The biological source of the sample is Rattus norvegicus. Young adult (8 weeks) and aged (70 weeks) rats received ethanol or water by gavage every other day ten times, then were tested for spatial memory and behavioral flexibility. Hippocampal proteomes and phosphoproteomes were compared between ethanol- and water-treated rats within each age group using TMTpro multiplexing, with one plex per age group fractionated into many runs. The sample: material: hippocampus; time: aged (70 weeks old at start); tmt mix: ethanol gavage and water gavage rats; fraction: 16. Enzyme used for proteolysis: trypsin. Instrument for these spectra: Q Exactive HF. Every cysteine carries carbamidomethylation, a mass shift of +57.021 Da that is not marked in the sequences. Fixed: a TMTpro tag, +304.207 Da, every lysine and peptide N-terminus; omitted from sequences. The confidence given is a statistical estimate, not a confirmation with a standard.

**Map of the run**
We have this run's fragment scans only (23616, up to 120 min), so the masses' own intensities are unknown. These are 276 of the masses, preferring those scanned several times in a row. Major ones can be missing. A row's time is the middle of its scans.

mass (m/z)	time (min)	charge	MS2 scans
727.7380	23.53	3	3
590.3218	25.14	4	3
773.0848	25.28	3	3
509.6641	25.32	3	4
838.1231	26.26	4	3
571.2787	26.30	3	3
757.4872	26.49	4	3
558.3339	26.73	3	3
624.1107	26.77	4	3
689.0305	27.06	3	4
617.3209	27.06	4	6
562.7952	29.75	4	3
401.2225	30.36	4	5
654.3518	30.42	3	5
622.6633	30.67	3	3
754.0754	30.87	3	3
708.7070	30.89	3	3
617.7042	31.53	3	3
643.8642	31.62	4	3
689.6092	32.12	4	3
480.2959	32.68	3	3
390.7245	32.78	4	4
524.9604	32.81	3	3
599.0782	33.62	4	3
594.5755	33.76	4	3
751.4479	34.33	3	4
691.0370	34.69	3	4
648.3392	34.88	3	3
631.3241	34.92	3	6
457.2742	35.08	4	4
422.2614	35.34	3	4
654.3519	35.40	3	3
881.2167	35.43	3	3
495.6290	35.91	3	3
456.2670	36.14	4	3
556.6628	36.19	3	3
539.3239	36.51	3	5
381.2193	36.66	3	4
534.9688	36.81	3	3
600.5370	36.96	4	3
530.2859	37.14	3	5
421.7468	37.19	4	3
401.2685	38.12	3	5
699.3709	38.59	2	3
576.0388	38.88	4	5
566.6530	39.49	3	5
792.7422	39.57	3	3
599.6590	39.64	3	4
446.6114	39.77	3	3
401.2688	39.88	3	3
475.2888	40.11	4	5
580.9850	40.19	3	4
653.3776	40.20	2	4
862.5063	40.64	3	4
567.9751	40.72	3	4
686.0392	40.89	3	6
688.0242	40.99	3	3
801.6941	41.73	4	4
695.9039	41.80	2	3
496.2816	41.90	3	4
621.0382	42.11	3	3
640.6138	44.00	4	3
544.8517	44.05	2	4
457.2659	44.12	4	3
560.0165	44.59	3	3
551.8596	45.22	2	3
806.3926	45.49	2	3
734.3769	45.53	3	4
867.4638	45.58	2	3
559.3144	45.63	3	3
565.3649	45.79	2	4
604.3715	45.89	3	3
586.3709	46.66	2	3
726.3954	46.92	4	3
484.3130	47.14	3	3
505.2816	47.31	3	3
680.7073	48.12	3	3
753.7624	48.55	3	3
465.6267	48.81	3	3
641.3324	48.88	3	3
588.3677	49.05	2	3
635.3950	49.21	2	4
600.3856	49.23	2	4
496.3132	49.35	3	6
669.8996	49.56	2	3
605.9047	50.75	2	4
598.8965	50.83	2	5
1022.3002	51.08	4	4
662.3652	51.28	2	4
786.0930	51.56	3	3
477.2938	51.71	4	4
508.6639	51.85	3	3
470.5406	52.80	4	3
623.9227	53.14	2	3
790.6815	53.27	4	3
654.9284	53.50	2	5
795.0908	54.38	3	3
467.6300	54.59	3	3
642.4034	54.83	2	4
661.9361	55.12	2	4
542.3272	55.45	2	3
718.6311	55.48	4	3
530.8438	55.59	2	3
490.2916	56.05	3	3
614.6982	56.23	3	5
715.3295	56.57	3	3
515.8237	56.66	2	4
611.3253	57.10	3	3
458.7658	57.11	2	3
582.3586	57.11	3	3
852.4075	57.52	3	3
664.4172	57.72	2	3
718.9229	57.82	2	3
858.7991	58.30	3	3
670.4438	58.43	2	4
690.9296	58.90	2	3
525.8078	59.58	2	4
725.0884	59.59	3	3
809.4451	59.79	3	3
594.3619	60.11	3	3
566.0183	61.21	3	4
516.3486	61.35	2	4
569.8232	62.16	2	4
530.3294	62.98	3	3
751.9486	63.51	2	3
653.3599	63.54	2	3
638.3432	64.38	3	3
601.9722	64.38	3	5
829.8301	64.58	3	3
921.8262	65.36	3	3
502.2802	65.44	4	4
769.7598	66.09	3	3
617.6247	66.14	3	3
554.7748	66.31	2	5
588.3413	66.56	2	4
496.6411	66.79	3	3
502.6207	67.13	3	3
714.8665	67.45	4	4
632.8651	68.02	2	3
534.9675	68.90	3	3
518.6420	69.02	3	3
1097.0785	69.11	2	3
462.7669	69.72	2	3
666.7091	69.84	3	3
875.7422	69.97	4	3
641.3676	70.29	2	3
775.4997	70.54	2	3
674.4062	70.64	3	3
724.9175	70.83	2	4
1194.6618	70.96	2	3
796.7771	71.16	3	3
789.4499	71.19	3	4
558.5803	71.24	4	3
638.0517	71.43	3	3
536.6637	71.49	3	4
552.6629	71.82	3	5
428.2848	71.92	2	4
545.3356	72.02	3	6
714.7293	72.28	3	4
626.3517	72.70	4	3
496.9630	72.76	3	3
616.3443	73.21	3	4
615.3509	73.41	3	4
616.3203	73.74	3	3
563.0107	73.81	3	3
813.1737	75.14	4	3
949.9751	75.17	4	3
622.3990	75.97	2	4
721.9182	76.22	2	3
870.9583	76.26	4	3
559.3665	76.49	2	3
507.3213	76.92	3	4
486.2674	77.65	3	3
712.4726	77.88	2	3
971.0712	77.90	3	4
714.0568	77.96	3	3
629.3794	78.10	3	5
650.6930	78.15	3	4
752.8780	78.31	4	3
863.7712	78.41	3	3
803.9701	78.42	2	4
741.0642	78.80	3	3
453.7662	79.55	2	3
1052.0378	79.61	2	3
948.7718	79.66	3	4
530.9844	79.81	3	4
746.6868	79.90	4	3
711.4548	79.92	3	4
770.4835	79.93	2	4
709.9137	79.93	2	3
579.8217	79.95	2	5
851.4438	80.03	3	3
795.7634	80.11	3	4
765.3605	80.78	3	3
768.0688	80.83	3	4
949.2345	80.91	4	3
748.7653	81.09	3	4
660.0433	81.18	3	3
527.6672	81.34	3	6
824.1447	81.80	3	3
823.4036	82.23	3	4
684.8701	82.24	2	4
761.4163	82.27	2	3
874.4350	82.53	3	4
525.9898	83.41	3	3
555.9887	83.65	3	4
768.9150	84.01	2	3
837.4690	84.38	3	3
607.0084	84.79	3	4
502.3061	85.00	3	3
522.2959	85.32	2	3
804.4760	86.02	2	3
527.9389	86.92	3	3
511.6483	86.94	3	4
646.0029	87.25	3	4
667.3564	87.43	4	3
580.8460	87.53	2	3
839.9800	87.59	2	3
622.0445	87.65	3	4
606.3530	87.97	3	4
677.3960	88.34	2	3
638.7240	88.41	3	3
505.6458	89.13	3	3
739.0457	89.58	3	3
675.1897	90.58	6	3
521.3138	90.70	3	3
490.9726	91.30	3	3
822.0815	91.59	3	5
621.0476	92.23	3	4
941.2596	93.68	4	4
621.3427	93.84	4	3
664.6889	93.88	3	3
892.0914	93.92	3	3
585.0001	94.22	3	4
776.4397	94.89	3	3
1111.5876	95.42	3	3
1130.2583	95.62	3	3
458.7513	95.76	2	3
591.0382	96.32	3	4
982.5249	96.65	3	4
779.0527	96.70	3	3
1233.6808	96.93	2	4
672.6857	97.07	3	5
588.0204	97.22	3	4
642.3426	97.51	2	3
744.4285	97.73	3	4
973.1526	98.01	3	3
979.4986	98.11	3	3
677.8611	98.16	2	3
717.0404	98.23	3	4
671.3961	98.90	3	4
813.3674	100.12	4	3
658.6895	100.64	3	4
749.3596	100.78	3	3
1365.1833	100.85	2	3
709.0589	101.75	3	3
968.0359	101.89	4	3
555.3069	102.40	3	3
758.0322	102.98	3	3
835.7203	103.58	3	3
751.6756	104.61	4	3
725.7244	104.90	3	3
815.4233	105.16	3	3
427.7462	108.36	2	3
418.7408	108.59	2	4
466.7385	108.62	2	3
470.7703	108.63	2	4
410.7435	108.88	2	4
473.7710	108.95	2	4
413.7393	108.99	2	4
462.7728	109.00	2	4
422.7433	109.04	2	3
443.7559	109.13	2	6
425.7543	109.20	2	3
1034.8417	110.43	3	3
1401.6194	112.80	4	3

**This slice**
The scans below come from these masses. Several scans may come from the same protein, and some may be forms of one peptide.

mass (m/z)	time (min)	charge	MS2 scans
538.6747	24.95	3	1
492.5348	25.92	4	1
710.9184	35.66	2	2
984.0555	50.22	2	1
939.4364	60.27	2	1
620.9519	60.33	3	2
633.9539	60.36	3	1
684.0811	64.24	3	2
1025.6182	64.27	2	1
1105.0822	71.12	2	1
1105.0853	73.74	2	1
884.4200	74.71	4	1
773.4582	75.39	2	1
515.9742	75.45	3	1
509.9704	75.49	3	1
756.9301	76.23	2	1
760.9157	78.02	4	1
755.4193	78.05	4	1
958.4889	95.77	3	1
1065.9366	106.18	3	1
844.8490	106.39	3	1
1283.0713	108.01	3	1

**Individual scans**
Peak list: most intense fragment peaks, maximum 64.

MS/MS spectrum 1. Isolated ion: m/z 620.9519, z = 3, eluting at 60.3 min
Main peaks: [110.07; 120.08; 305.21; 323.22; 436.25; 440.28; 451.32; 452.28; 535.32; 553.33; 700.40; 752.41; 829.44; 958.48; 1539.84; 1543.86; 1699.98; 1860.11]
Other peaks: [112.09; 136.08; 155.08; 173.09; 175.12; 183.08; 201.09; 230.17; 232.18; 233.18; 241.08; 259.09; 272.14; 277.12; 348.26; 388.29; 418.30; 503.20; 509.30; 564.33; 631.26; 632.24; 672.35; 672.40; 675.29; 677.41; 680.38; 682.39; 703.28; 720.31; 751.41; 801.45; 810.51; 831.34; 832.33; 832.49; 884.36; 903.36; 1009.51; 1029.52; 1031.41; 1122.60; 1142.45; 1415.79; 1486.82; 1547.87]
Proposed peptides: {"FTFEEAEAECAN[Ammonia-loss]R": "65%", "other": "35%"}
From: Versican core protein (Fragments) (Vcan, Q9ERB4), if the peptide is right
Peak labels: 120.08 [F immonium], 829.44 [b4], 700.40 [b3], 553.33 [b2], 305.21 [tag ion], 452.28 [b1], 958.48 [b5], 535.32 [b2-H2O], 175.12 [y1], 703.28 [y6], 832.33 [y7], 672.40 [a3], 632.24 [y5], 682.39 [b3-H2O], 112.09 [R-NH3 immonium], 503.20 [y4], 903.36 [y8], 801.45 [a4], 1029.52 [b6], 272.14 [y2]

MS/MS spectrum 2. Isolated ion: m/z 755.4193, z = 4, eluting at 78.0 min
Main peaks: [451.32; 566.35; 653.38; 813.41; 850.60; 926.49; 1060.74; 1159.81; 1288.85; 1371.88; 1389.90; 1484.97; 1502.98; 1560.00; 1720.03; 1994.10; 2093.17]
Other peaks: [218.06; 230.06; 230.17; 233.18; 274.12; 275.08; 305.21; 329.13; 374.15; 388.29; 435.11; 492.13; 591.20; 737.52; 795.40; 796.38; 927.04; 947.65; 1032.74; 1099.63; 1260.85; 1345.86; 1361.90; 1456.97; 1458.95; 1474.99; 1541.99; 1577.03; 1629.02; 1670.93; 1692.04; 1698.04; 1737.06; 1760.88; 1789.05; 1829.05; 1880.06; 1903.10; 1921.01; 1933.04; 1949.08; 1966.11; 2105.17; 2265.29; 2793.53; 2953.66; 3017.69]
Proposed peptides: {"KLPIVETLGCCNVICSDK": "99%"}
From: Calcium-transporting ATPase type 2C member 1 (Atp2c1, Q64566) (or a close relative)
Peak labels: 1389.90 [b7], 813.41 [y4], 1288.85 [b6], 1560.00 [b9], 1371.88 [b7-H2O], 1159.81 [b5], 1060.74 [b4], 1502.98 [b8], 653.38 [y3], 926.49 [y5], 1484.97 [b8-H2O], 2093.17 [b13], 1994.10 [b12], 451.32 [y1], 850.60 [b2], 566.35 [y2], 1720.03 [b10], 1692.04 [a10], 275.08 [int(CN)], 1032.74 [a4], 1880.06 [b11], 737.52 [b1], 1474.99 [a8], 1541.99 [b9-H2O], 305.21 [tag ion], 795.40 [y4-H2O], 1361.90 [a7], 218.06 [int(GC)], 796.38 [y4-NH3], 1966.11 [a12], 374.15 [int(CNV)], 1260.85 [a6], 492.13 [int(GCCN)], 274.12 [int(IC)], 947.65 [b3], 435.11 [int(CCN)]

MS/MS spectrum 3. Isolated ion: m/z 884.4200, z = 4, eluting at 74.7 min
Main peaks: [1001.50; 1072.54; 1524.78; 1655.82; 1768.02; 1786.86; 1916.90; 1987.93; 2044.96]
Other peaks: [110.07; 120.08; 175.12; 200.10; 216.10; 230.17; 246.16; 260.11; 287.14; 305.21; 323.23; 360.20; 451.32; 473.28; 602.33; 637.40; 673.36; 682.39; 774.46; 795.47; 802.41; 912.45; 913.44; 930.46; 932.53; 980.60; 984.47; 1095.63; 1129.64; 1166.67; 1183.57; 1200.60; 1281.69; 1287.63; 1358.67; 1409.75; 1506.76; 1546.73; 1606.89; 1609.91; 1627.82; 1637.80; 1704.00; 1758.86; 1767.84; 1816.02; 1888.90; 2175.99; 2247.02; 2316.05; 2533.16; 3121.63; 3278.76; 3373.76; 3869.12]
Proposed peptides: {"KQDDADQDMMMAGMASQAAQEAELNAR": "99%"}
From: Laminin subunit gamma-1 (Lamc1, F1MAA7)
Peak labels: 1655.82 [b9], 1786.86 [b10], 1524.78 [b8], 1001.50 [y9], 1072.54 [y10], 1767.84 [prec^2], 930.46 [y8], 1281.69 [b6], 802.41 [y7], 673.36 [y6], 1287.63 [y12], 473.28 [y4], 1166.67 [b5], 1095.63 [b4], 1358.67 [y13], 1200.60 [y11], 602.33 [y5], 1758.86 [a10], 1409.75 [b7], 360.20 [y3], 260.11 [int(MAG)], 175.12 [y1], 1627.82 [a9], 1637.80 [b9-H2O], 913.44 [y8-NH3], 980.60 [b3], 200.10 [int(QA)], 216.10 [int(SQ)], 246.16 [y2], 1546.73 [y15], 305.21 [tag ion], 1183.57 [y11-NH3], 1506.76 [b8-H2O], 287.14 [int(ASQ)], 912.45 [y8-H2O], 984.47 [y9-NH3]

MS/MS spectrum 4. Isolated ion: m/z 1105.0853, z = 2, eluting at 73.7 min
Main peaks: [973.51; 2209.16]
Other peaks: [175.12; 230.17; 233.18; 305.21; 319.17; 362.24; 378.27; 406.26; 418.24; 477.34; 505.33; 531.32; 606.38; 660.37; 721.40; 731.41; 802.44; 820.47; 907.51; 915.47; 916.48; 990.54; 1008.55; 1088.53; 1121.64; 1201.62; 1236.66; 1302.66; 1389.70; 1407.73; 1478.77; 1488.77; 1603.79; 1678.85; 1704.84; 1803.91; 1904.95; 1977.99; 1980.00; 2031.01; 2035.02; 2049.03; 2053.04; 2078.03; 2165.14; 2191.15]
Proposed peptides: {"TVTDVSTIDGNAAELVSGR": "99%"}
From: Paralemmin A kinase anchor protein (Pakap, A0A8I6A5A3)
Peak labels: 2209.16 [prec], 973.51 [y10], 721.40 [b4], 1488.77 [y15], 1389.70 [y14], 406.26 [b1], 820.47 [b5], 1236.66 [b9], 1704.84 [y17], 1088.53 [y11], 505.33 [b2], 1478.77 [b12], 531.32 [y5], 1803.91 [y18], 1603.79 [y16], 1302.66 [y13], 907.51 [b6], 1201.62 [y12], 990.54 [b7-H2O], 606.38 [b3], 1008.55 [b7], 319.17 [y3], 305.21 [tag ion], 1121.64 [b8], 175.12 [y1], 802.44 [y8], 731.41 [y7], 477.34 [a2], 418.24 [y4], 660.37 [y6], 1407.73 [b11], 1678.85 [b14], 378.27 [a1], 916.48 [y9]

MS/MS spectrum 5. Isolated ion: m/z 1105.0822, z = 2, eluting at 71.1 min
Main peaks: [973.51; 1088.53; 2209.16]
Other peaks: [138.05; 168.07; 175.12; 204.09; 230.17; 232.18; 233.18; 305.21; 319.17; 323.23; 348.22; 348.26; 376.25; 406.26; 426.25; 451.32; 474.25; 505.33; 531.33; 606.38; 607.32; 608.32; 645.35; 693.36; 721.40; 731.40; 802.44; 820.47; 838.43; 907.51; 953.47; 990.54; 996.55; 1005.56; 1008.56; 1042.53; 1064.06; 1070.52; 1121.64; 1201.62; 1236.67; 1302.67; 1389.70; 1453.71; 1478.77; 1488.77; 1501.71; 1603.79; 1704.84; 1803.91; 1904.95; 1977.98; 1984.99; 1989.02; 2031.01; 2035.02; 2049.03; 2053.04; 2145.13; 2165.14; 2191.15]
Same precursor as scan 4, but 3 min earlier. Recurring here: that scan's y11, y12, y13, y14, y15, y16, y17 and y18.
Proposed peptides: {"TVTDVSTIDGNAAELVSGR": "99%"}
From: Paralemmin A kinase anchor protein (Pakap, A0A8I6A5A3)
Peak labels: 2209.16 [prec], 973.51 [y10], 1088.53 [y11], 721.40 [b4], 1488.77 [y15], 1236.67 [b9], 820.47 [b5], 406.26 [b1], 1389.70 [y14], 907.51 [b6], 505.33 [b2], 1704.84 [y17], 305.21 [tag ion], 531.33 [y5], 990.54 [b7-H2O], 1201.62 [y12], 1803.91 [y18], 1603.79 [y16], 1121.64 [b8], 1008.56 [b7], 1478.77 [b12], 1302.67 [y13], 175.12 [y1], 606.38 [b3], 1070.52 [y11-H2O], 319.17 [y3], 802.44 [y8], 731.40 [y7]

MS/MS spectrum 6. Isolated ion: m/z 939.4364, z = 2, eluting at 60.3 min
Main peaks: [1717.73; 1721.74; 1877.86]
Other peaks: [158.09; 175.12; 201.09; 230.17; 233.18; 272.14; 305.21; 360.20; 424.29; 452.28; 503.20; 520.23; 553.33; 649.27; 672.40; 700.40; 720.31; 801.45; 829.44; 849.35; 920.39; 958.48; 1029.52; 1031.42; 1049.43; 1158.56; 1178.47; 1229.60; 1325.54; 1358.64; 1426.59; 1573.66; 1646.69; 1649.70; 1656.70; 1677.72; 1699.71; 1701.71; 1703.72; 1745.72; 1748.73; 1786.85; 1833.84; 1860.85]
Proposed peptides: {"FTFEEAEAECANR": "99%"}
From: Versican core protein (Fragments) (Vcan, Q9ERB4)
Peak labels: 1877.86 [prec], 1426.59 [y12], 720.31 [y6], 920.39 [y8], 452.28 [b1], 1049.43 [y9], 520.23 [y4], 958.48 [b5], 1325.54 [y11], 829.44 [b4], 1158.56 [b7], 1029.52 [b6], 424.29 [a1], 175.12 [y1], 1178.47 [y10], 553.33 [b2], 305.21 [tag ion], 700.40 [b3], 1229.60 [b8], 1358.64 [b9], 849.35 [y7], 272.14 [y2-NH3], 503.20 [y4-NH3], 649.27 [y5], 360.20 [y3], 672.40 [a3], 801.45 [a4], 1031.42 [y9-H2O], 158.09 [y1-NH3]

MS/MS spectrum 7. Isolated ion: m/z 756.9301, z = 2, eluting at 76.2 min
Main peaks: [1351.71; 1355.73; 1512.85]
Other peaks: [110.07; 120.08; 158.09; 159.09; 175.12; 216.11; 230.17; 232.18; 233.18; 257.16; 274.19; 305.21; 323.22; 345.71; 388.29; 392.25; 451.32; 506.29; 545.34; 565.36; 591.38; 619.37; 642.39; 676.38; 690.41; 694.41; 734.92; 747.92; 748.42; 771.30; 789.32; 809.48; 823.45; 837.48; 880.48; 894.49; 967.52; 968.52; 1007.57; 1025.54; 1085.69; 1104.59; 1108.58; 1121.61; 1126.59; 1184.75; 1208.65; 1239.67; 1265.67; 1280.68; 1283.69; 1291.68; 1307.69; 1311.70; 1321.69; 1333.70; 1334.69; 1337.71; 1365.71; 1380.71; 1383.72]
Proposed peptides: {"SNIAFMGTLVR": "99%"}
From: Calcium-transporting ATPase type 2C member 1 (Atp2c1, Q64566)
Peak labels: 1512.85 [prec], 837.48 [b5], 175.12 [y1], 690.41 [b4], 894.49 [y8], 1121.61 [y10], 619.37 [b3], 506.29 [b2], 120.08 [F immonium], 305.21 [tag ion], 823.45 [y7], 1126.59 [b8], 968.52 [b6], 1108.58 [b8-H2O], 1007.57 [y9], 392.25 [b1], 676.38 [y6], 747.92 [prec-H2O^2], 591.38 [a3], 748.42 [prec-NH3^2], 1025.54 [b7], 545.34 [y5], 257.16 [y2-NH3], 1104.59 [y10-NH3], 158.09 [y1-NH3], 809.48 [a5], 1239.67 [b9], 274.19 [y2]

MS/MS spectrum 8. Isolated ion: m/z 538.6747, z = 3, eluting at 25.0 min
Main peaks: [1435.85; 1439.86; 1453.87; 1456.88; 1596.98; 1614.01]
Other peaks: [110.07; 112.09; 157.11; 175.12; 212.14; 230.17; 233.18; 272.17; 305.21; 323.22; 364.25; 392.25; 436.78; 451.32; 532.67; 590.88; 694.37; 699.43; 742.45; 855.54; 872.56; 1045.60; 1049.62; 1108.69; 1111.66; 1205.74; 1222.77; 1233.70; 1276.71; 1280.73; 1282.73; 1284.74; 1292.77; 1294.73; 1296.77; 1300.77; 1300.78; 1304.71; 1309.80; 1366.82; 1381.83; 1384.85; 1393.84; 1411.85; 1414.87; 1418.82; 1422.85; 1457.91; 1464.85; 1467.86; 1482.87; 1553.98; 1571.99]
Proposed peptides: {"SPPRPAKPR": "90%"}
From: Myelin-associated oligodendrocyte basic protein (Mobp, Q63327)
Peak labels: 1614.01 [prec], 872.56 [y5], 1205.74 [y8-NH3], 1222.77 [y8], 742.45 [b4], 392.25 [b1], 305.21 [tag ion], 1108.69 [y7-NH3], 175.12 [y1], 112.09 [R-NH3 immonium], 272.17 [y2], 532.67 [prec-H2O^3], 364.25 [a1], 855.54 [y5-NH3], 436.78 [y5^2], 157.11 [y1-H2O]

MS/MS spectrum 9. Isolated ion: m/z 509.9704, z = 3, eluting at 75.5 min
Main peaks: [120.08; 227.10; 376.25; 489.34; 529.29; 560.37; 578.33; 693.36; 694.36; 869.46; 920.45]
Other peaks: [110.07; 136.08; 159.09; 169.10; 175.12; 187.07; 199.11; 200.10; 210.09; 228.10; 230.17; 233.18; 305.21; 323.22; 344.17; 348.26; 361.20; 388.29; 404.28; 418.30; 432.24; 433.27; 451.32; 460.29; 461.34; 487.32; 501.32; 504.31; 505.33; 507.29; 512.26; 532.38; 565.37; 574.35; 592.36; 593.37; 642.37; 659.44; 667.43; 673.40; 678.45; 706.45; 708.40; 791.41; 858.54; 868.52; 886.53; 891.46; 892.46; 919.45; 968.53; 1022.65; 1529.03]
Proposed peptides: {"ALAVGT[Dehydrated]SIPAWR": "45%", "ALAVGTS[Dehydrated]IPAWR": "40%"}
From: Family with sequence similarity 171, member A2 (Fam171a2, D3ZT47)
Peak labels (top candidate): 529.29 [y4], 560.37 [b3], 376.25 [b1], 489.34 [b2], 869.46 [y8], 659.44 [b4], 305.21 [tag ion], 858.54 [a7], 348.26 [a1], 175.12 [y1], 512.26 [y4-NH3], 210.09 [int(GT[Dehydrated]S-H2O)], 432.24 [y3], 968.53 [y9], 642.37 [y5], 228.10 [int(GT[Dehydrated]S)], 159.09 [W immonium], 344.17 [y2-NH3], 868.52 [b7-H2O], 532.38 [a3], 461.34 [a2], 886.53 [b7], 361.20 [y2]

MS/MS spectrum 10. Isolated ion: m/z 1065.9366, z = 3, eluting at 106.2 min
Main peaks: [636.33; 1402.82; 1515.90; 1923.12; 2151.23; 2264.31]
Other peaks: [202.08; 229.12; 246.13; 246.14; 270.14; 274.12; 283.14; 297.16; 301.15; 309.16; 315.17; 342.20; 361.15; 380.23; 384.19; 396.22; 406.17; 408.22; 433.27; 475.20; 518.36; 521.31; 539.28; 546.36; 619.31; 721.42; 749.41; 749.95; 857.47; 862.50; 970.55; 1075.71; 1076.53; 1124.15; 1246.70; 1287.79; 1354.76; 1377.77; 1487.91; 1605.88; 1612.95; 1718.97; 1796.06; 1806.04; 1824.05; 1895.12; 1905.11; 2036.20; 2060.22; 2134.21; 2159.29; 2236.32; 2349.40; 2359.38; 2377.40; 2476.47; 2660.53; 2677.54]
Proposed peptides: {"QIPKPDDLPPNVLDLIVNSICIN": "99%"}
From: Plasma membrane calcium-transporting ATPase 4 (Atp2b4, Q64542)
Peak labels: 1515.90 [b8], 2151.23 [b14], 1923.12 [b12], 1402.82 [b7], 2264.31 [b15], 636.33 [int(PPNVLD)], 1075.71 [b4], 1824.05 [b11], 1612.95 [b9], 546.36 [b2], 246.13 [int(IC-CO)], 2036.20 [b13], 2377.40 [b16], 274.12 [int(IC)], 433.27 [b1], 1287.79 [b6], 2134.21 [b14-NH3], 406.17 [y3], 970.55 [int(PKPDDL)], 309.16 [int(PPN)], 408.22 [int(PPNV)], 1895.12 [a12], 521.31 [int(PPNVL)], 1487.91 [a8], 2236.32 [a15], 857.47 [int(PKPDD)], 1796.06 [a11], 1905.11 [b12-H2O], 2677.54 [b19], 2476.47 [b17], 283.14 [int(VNS-H2O)], 539.28 [int(PNVLD)], 246.14 [y2], 202.08 [int(NS)], 361.15 [int(SIC)], 301.15 [int(VNS)], 315.17 [int(NSI)], 1806.04 [b11-H2O], 2359.38 [b16-H2O], 475.20 [int(NSIC)], 342.20 [int(LDL)], 518.36 [a2], 2660.53 [b19-NH3], 229.12 [y2-NH3], 2349.40 [a16], 297.16 [int(NSI-H2O)], 1124.15 [b15-NH3^2]

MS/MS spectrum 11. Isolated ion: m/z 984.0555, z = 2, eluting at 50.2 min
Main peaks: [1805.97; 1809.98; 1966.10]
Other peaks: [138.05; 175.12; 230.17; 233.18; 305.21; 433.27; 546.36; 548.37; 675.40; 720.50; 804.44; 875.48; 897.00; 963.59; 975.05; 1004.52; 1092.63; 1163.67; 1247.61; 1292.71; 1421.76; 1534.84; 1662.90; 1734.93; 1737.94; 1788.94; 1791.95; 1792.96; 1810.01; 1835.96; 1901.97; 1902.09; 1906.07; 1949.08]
Proposed peptides: {"QLEEAENELKR": "99%"}
From: Laminin subunit gamma-1 (Lamc1, F1MAA7)
Peak labels: 1534.84 [y10], 433.27 [b1], 1292.71 [y8], 1163.67 [y7], 1421.76 [y9], 175.12 [y1], 963.59 [y5], 720.50 [y3], 804.44 [b4], 975.05 [prec-H2O^2], 675.40 [b3], 305.21 [tag ion], 546.36 [b2], 1247.61 [b8], 1092.63 [y6], 1004.52 [b6], 897.00 [b10^2], 875.48 [b5]

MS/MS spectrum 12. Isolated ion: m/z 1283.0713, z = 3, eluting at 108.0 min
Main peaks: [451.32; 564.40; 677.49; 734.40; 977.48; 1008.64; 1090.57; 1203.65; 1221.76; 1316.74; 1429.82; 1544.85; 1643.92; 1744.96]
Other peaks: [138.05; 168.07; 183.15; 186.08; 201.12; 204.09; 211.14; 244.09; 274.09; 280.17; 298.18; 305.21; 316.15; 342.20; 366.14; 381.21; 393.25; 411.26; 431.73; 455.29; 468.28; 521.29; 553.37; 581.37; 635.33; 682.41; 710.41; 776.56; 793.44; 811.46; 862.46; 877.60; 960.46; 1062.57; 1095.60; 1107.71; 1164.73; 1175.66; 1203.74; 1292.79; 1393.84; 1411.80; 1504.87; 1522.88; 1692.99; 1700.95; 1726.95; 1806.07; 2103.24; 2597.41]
Proposed peptides: {"SENVQDLLLLDVTPLSLGIETAGGVMTVLIK": "99%"}
From: Heat shock cognate 71 kDa protein (Hspa8, P63018)
Peak labels: 1203.65 [b8], 1090.57 [b7], 1316.74 [b9], 977.48 [b6], 451.32 [y1], 677.49 [y3], 1744.96 [b13], 1429.82 [b10], 1221.76 [y9], 1008.64 [y6], 1544.85 [b11], 564.40 [y2], 734.40 [b4], 1643.92 [b12], 877.60 [y5], 776.56 [y4], 1164.73 [y8], 1726.95 [b13-H2O], 862.46 [b5], 1393.84 [y11], 1522.88 [y12], 1692.99 [y14], 1292.79 [y10], 635.33 [b3], 2103.24 [y18], 280.17 [int(VTP-H2O)], 1107.71 [y7], 468.28 [int(PLSLG)], 244.09 [int(EN)], 960.46 [b6-NH3], 298.18 [int(VTP)], 581.37 [int(PLSLGI)], 342.20 [int(DLL)], 183.15 [int(PL-CO)], 1062.57 [a7], 455.29 [int(DLLL)], 521.29 [b2], 211.14 [int(PL)], 201.12 [int(VT)], 1175.66 [a8], 316.15 [int(DVT)], 305.21 [tag ion], 1411.80 [b10-H2O], 1806.07 [y15], 1504.87 [y12-H2O], 411.26 [int(VTPL)], 1203.74 [y9-H2O]

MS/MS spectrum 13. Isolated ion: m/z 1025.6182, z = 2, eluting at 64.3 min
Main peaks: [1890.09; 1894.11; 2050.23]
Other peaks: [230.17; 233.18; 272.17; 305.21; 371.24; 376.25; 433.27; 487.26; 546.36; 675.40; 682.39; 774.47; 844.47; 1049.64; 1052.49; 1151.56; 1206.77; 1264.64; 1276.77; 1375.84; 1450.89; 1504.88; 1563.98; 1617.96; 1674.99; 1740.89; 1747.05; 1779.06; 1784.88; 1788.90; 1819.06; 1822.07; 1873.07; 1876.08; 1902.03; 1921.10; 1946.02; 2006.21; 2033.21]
Proposed peptides: {"AGLEVKPFITNPR": "99%"}
From: Aspartoacylase (Aspa, Q9R1T5)
Peak labels: 2050.23 [prec], 844.47 [y7], 1206.77 [b6], 1674.99 [y12], 1375.84 [y9], 1276.77 [y8], 1504.88 [y10], 1779.06 [b11], 675.40 [b4], 376.25 [b1], 774.47 [b5], 272.17 [y2], 305.21 [tag ion], 433.27 [b2], 546.36 [b3], 1563.98 [b9], 1617.96 [y11], 1450.89 [b8], 487.26 [y4]

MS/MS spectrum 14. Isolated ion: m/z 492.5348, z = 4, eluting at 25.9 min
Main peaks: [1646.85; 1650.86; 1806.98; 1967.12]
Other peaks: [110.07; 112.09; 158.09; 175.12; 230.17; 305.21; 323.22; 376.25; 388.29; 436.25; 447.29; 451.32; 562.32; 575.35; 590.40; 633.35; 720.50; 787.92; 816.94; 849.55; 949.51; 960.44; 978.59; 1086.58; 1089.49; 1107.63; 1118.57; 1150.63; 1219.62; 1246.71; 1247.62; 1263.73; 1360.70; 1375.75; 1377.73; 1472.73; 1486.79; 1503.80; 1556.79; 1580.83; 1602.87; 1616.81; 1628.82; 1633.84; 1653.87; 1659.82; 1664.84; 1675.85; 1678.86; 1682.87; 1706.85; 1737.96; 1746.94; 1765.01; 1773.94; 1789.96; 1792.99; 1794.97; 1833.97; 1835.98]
Proposed peptides: {"AAQEREEELKR": "90%"}
From: Paralemmin A kinase anchor protein (Pakap, A0A8I6A5A3)
Peak labels: 1967.12 [prec], 175.12 [y1], 1247.62 [b8], 376.25 [b1], 305.21 [tag ion], 447.29 [b2], 1118.57 [b7], 720.50 [y3], 1107.63 [y6], 1219.62 [a8], 787.92 [y10-NH3^2], 1375.75 [y8-NH3], 1246.71 [y7-NH3], 978.59 [y5], 575.35 [b3], 849.55 [y4], 158.09 [y1-NH3], 1360.70 [b9], 1503.80 [y9-NH3], 112.09 [R-NH3 immonium], 590.40 [y2-NH3], 1263.73 [y7]

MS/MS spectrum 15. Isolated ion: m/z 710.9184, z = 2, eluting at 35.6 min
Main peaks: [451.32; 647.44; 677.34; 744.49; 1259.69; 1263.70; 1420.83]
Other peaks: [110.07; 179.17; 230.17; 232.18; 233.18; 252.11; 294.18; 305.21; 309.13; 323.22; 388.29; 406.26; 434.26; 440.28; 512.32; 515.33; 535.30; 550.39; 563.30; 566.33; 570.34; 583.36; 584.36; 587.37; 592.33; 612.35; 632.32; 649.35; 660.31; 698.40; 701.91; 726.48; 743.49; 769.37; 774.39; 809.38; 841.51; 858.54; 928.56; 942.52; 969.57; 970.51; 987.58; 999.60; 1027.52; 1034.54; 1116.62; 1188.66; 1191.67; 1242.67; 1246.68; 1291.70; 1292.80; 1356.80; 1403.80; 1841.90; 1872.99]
Proposed peptides: {"EENPPVK": "99%"}
From: Versican core protein (Fragments) (Vcan, Q9ERB4)
Peak labels: 1420.83 [prec], 744.49 [y4], 677.34 [b3], 647.44 [y3], 451.32 [y1], 563.30 [b2], 434.26 [b1], 774.39 [b4], 649.35 [a3], 970.51 [b6], 858.54 [y5], 305.21 [tag ion], 987.58 [y6], 535.30 [a2], 406.26 [a1], 942.52 [a6], 550.39 [y2], 701.91 [prec-H2O^2], 726.48 [y4-H2O], 660.31 [b3-NH3], 841.51 [y5-NH3], 294.18 [int(PPV)], 969.57 [y6-H2O]

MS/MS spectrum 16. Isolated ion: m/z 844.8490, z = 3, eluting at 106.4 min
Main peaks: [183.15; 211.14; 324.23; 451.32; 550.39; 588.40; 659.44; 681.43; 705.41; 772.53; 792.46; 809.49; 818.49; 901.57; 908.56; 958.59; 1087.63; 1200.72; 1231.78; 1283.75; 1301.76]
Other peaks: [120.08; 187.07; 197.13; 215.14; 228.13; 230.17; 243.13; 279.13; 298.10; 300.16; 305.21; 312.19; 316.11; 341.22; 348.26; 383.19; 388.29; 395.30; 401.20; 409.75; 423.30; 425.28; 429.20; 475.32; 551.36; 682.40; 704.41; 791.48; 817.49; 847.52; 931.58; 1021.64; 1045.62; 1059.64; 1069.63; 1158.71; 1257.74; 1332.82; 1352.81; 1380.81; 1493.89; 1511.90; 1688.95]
Proposed peptides: {"GLLALEGELTPILVQMVK": "99%"}
From: Inositol hexakisphosphate and diphosphoinositol-pentakisphosphate kinase 1 (Ppip5k1, P0C644)
Peak labels: 659.44 [b4], 1087.63 [b8], 1301.76 [b10], 772.53 [b5], 901.57 [b6], 451.32 [y1], 550.39 [y2], 681.43 [y3], 809.49 [y4], 958.59 [b7], 1231.78 [y8], 1200.72 [b9], 1283.75 [b10-H2O], 908.56 [y5], 588.40 [b3], 211.14 [int(PI)], 324.23 [int(PIL)], 183.15 [int(PI-CO)], 792.46 [y4-NH3], 1021.64 [y6], 1380.81 [b11-H2O], 475.32 [b2], 305.21 [tag ion], 791.48 [y4-H2O], 1059.64 [a8], 187.07 [int(EG)], 228.13 [int(VQ)], 215.14 [int(LT)], 551.36 [int(PILVQ)], 423.30 [int(PILV)], 300.16 [int(LEG)], 243.13 [int(LE)], 401.20 [int(GELT)], 1511.90 [b12], 1493.89 [b12-H2O], 316.11 [int(EGE)], 1332.82 [y9], 1069.63 [b8-H2O], 312.19 [int(LTP)], 298.10 [int(EGE-H2O)], 341.22 [y3^2], 425.28 [int(LTPI)], 197.13 [int(LT-H2O)], 682.40 [int(PILVQM)], 429.20 [int(LEGE)]

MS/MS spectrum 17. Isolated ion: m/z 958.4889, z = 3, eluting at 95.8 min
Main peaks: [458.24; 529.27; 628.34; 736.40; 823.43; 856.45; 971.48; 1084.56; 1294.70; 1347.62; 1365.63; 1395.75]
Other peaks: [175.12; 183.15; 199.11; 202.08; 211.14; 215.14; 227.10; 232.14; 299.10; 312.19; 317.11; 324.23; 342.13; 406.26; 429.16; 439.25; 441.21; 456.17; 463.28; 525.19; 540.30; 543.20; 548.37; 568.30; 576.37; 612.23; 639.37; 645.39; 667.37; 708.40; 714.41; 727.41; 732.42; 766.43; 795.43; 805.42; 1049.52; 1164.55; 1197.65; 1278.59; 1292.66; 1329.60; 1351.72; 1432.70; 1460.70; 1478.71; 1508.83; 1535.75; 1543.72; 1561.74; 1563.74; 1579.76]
Proposed peptides: {"TGLCSPEDNSLTPLLDEVVAPEGR": "99%"}
From: Family with sequence similarity 171, member A2 (Fam171a2, D3ZT47)
Peak labels: 1294.70 [y12], 823.43 [b5], 736.40 [b4], 1365.63 [b10], 458.24 [y4], 529.27 [y5], 971.48 [y9], 1347.62 [b10-H2O], 1395.75 [y13], 628.34 [y6], 1084.56 [y10], 856.45 [y8], 576.37 [b3], 1164.55 [b8], 1579.76 [b12], 1049.52 [b7], 727.41 [y7], 183.15 [int(PL-CO)], 232.14 [y2], 211.14 [int(PL)], 1561.74 [b12-H2O], 1278.59 [b9], 342.13 [int(PED)], 805.42 [b5-H2O], 439.25 [int(PLLD)], 568.30 [int(PLLDE)], 795.43 [a5], 1197.65 [y11], 1478.71 [b11], 456.17 [int(PEDN)], 543.20 [int(PEDNS)], 227.10 [int(PE)], 667.37 [int(PLLDEV)], 406.26 [b1], 1460.70 [b11-H2O], 441.21 [y4-NH3], 463.28 [b2], 1508.83 [y14], 708.40 [a4], 324.23 [int(PLL)], 175.12 [y1], 548.37 [a3], 199.11 [int(TP)], 312.19 [int(LTP)], 429.16 [int(SPED)], 215.14 [int(LT)], 202.08 [int(NS)], 299.10 [int(DNS-H2O)], 317.11 [int(DNS)]

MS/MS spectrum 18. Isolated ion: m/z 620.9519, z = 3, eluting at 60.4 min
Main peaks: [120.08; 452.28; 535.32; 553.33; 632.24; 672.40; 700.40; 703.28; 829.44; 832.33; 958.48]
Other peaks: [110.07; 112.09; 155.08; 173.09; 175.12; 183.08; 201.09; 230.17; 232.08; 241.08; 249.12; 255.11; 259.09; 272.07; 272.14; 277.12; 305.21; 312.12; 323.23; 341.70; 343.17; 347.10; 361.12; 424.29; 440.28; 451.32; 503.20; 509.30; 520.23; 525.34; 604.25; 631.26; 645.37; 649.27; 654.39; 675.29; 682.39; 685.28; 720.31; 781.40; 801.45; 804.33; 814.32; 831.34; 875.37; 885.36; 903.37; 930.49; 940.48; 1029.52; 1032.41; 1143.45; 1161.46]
Proposed peptides: no confident match

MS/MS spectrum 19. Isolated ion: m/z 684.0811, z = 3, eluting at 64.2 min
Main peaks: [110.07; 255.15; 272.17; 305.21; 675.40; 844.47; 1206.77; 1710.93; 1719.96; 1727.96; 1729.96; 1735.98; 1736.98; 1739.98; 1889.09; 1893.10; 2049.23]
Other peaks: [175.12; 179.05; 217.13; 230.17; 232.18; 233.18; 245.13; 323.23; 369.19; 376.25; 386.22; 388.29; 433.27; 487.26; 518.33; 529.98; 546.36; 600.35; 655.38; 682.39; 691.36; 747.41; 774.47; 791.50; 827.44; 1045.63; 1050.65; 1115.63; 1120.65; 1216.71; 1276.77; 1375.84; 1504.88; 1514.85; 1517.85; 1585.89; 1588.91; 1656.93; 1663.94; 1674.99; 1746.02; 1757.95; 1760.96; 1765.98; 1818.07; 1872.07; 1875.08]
Same neutral mass as scan 13, in a different charge state and at about the same time. Shared peaks include that scan's b6, y2, y4, y7, y8, y9, y10 and y12.
Proposed peptides: {"AGLEVKPFITNPR": "99%"}
From: Aspartoacylase (Aspa, Q9R1T5)
Peak labels: 844.47 [y7], 675.40 [b4], 1206.77 [b6], 272.17 [y2], 255.15 [y2-NH3], 305.21 [tag ion], 1674.99 [y12], 1375.84 [y9], 433.27 [b2], 376.25 [b1], 1276.77 [y8], 487.26 [y4], 774.47 [b5], 175.12 [y1], 546.36 [b3], 369.19 [y3-NH3], 386.22 [y3], 827.44 [y7-NH3], 747.41 [y6], 600.35 [y5], 1504.88 [y10]

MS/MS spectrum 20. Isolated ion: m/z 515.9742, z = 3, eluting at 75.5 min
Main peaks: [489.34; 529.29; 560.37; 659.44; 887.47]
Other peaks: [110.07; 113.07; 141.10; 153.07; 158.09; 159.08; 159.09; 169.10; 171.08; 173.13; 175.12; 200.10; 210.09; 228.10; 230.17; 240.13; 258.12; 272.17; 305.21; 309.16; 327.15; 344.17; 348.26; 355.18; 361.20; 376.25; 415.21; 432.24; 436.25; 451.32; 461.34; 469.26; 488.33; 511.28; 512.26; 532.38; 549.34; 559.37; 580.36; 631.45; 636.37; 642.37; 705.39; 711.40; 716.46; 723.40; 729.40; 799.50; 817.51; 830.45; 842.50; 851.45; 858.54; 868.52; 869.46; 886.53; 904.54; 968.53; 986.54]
Proposed peptides: {"ALAVGTSIPAWR": "99%"}
From: Family with sequence similarity 171, member A2 (Fam171a2, D3ZT47)
Peak labels: 529.29 [y4], 560.37 [b3], 489.34 [b2], 659.44 [b4], 887.47 [y8], 729.40 [y6], 716.46 [b5], 376.25 [b1], 869.46 [y8-H2O], 886.53 [b7-H2O], 512.26 [y4-NH3], 175.12 [y1], 642.37 [y5], 432.24 [y3], 830.45 [y7], 344.17 [y2-NH3], 159.09 [W immonium], 532.38 [a3], 799.50 [b6-H2O], 361.20 [y2], 169.10 [int(PA)], 348.26 [a1], 904.54 [b7], 968.53 [y9-H2O], 631.45 [a4], 355.18 [int(PAW)], 817.51 [b6], 461.34 [a2], 141.10 [int(PA-CO)], 305.21 [tag ion], 258.12 [int(AW)], 158.09 [y1-NH3], 986.54 [y9], 415.21 [y3-NH3], 159.08 [int(GT)], 511.28 [y4-H2O]

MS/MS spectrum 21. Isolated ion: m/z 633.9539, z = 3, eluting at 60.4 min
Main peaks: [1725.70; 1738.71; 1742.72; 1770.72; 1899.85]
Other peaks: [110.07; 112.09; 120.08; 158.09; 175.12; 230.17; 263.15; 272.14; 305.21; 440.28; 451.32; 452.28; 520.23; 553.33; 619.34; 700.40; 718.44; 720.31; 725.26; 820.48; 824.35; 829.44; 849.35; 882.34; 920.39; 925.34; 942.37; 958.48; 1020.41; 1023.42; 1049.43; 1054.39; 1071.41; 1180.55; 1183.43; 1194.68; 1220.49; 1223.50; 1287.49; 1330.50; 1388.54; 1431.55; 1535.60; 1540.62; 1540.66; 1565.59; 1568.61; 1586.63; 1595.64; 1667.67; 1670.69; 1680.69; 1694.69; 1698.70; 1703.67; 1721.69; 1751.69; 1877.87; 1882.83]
Compared with scan 6, this peptide measures about 21.98 Da heavier. The peaks in common include that scan's b2, b3, b4, y1, y4, y6, y7 and y8. Shifted by that mass: that scan's b7 to 1180.55, y9 to 1071.41.
Proposed peptides: {"FTFEEAEAECANR + a sodium ion in place of a proton (+21.982 Da) (site open)": "90%"}
From: Versican core protein (Fragments) (Vcan, Q9ERB4)
Peak labels: 1899.85 [prec], 175.12 [y1], 120.08 [F immonium], 720.31 [y6], 520.23 [y4], 920.39 [y8], 829.44 [b4], 1071.41 [y9], 553.33 [b2], 1431.55 [y12-NH3], 700.40 [b3], 112.09 [R-NH3 immonium], 1054.39 [y9-NH3], 452.28 [b1], 1330.50 [y11-NH3], 1183.43 [y10-NH3], 305.21 [tag ion], 272.14 [y2-NH3], 158.09 [y1-NH3], 1180.55 [b7], 849.35 [y7], 1540.66 [b10]

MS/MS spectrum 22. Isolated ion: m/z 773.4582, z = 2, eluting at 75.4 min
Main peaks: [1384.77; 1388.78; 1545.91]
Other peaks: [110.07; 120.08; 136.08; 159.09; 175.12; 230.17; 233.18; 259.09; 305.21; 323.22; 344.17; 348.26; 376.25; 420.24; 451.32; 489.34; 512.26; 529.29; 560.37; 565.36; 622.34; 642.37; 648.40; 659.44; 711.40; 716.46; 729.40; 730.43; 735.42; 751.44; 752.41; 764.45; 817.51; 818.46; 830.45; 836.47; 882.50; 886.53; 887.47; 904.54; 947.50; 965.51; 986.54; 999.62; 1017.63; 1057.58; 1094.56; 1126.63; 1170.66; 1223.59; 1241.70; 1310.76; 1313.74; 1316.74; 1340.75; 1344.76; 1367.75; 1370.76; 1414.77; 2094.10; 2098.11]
Same neutral mass as scan 20, in a different charge state and at about the same time. Recurring here: that scan's b7, y1, y4, y5, y6, y7, y8 and y9.
Proposed peptides: {"ALAVGTSIPAWR": "99%"}
From: Family with sequence similarity 171, member A2 (Fam171a2, D3ZT47)
Peak labels: 1545.91 [prec], 1170.66 [y11], 376.25 [b1], 1057.58 [y10], 887.47 [y8], 560.37 [b3], 529.29 [y4], 512.26 [y4-NH3], 175.12 [y1], 986.54 [y9], 489.34 [b2], 659.44 [b4], 904.54 [b7], 348.26 [a1], 886.53 [b7-H2O], 305.21 [tag ion], 817.51 [b6], 999.62 [b8-H2O], 1017.63 [b8], 344.17 [y2-NH3], 159.09 [W immonium], 642.37 [y5], 716.46 [b5], 729.40 [y6], 711.40 [y6-H2O], 764.45 [prec-H2O^2], 830.45 [y7]

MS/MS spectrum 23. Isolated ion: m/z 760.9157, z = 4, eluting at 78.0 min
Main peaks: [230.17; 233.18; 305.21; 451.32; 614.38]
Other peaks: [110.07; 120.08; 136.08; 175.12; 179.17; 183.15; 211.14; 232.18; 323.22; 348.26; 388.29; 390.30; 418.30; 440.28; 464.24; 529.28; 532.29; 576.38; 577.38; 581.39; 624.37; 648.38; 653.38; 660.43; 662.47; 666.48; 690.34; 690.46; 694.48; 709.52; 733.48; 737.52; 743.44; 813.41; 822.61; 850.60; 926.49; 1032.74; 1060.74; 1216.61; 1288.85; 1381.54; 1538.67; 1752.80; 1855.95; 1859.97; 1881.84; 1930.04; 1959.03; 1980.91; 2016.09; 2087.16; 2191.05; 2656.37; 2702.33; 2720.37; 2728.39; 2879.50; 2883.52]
Proposed peptides: unidentified

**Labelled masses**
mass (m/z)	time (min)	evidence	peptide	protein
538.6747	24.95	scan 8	SPPRPAKPR	Mobp
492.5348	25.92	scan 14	AAQEREEELKR	Pakap
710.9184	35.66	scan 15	EENPPVK	Vcan
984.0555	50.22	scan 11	QLEEAENELKR	Lamc1
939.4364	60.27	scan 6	FTFEEAEAECANR	Vcan
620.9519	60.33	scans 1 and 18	FTFEEAEAECAN[Ammonia-loss]R (uncertain)	Vcan, if the peptide is right
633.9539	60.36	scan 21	FTFEEAEAECANR with a sodium ion in place of a proton (+21.982 Da); the site is not settled	Vcan
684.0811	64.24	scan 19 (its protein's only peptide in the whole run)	AGLEVKPFITNPR	Aspa (rests on one peptide)
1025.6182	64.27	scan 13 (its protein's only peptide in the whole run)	AGLEVKPFITNPR	Aspa (rests on one peptide)
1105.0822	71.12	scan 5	TVTDVSTIDGNAAELVSGR	Pakap
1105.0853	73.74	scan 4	TVTDVSTIDGNAAELVSGR	Pakap
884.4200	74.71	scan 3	KQDDADQDMMMAGMASQAAQEAELNAR	Lamc1
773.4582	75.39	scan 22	ALAVGTSIPAWR	Fam171a2
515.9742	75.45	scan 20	ALAVGTSIPAWR	Fam171a2
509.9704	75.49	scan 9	ALAVGT[Dehydrated]SIPAWR (site uncertain)	Fam171a2
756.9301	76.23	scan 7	SNIAFMGTLVR	Atp2c1
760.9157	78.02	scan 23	not assigned	-
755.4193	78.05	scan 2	KLPIVETLGCCNVICSDK	Atp2c1 (or a close relative)
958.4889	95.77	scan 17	TGLCSPEDNSLTPLLDEVVAPEGR	Fam171a2
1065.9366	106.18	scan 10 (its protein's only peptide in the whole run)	QIPKPDDLPPNVLDLIVNSICIN	Atp2b4 (rests on one peptide)
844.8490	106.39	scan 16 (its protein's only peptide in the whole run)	GLLALEGELTPILVQMVK	Ppip5k1 (rests on one peptide)
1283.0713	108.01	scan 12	SENVQDLLLLDVTPLSLGIETAGGVMTVLIK	Hspa8

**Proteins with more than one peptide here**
- Scans 2 and 7: 2 peptides of Calcium-transporting ATPase type 2C member 1 (Atp2c1, Q64566). These scans cover residues 214-224 and 334-351 of its 919 residues. 1 of the peptides could also come from a close relative.
- Scans 3 and 11: 2 peptides of Laminin subunit gamma-1 (Lamc1, F1MAA7). These scans cover residues 1465-1502 of its 1607 residues.
- Scans 4, 5 and 14: 2 peptides of Paralemmin A kinase anchor protein (Pakap, A0A8I6A5A3). These scans cover residues 322-340 and 1167-1177 of its 1299 residues.
- Scans 6, 15 and 21: 2 peptides of Versican core protein (Fragments) (Vcan, Q9ERB4). These scans cover residues 27-33 and 261-273 of its 2738 residues. Scan 1 may belong here too.
- Scans 9, 17, 20 and 22: 2 peptides of Family with sequence similarity 171, member A2 (Fam171a2, D3ZT47). These scans cover residues 243-254 and 735-758 of its 822 residues.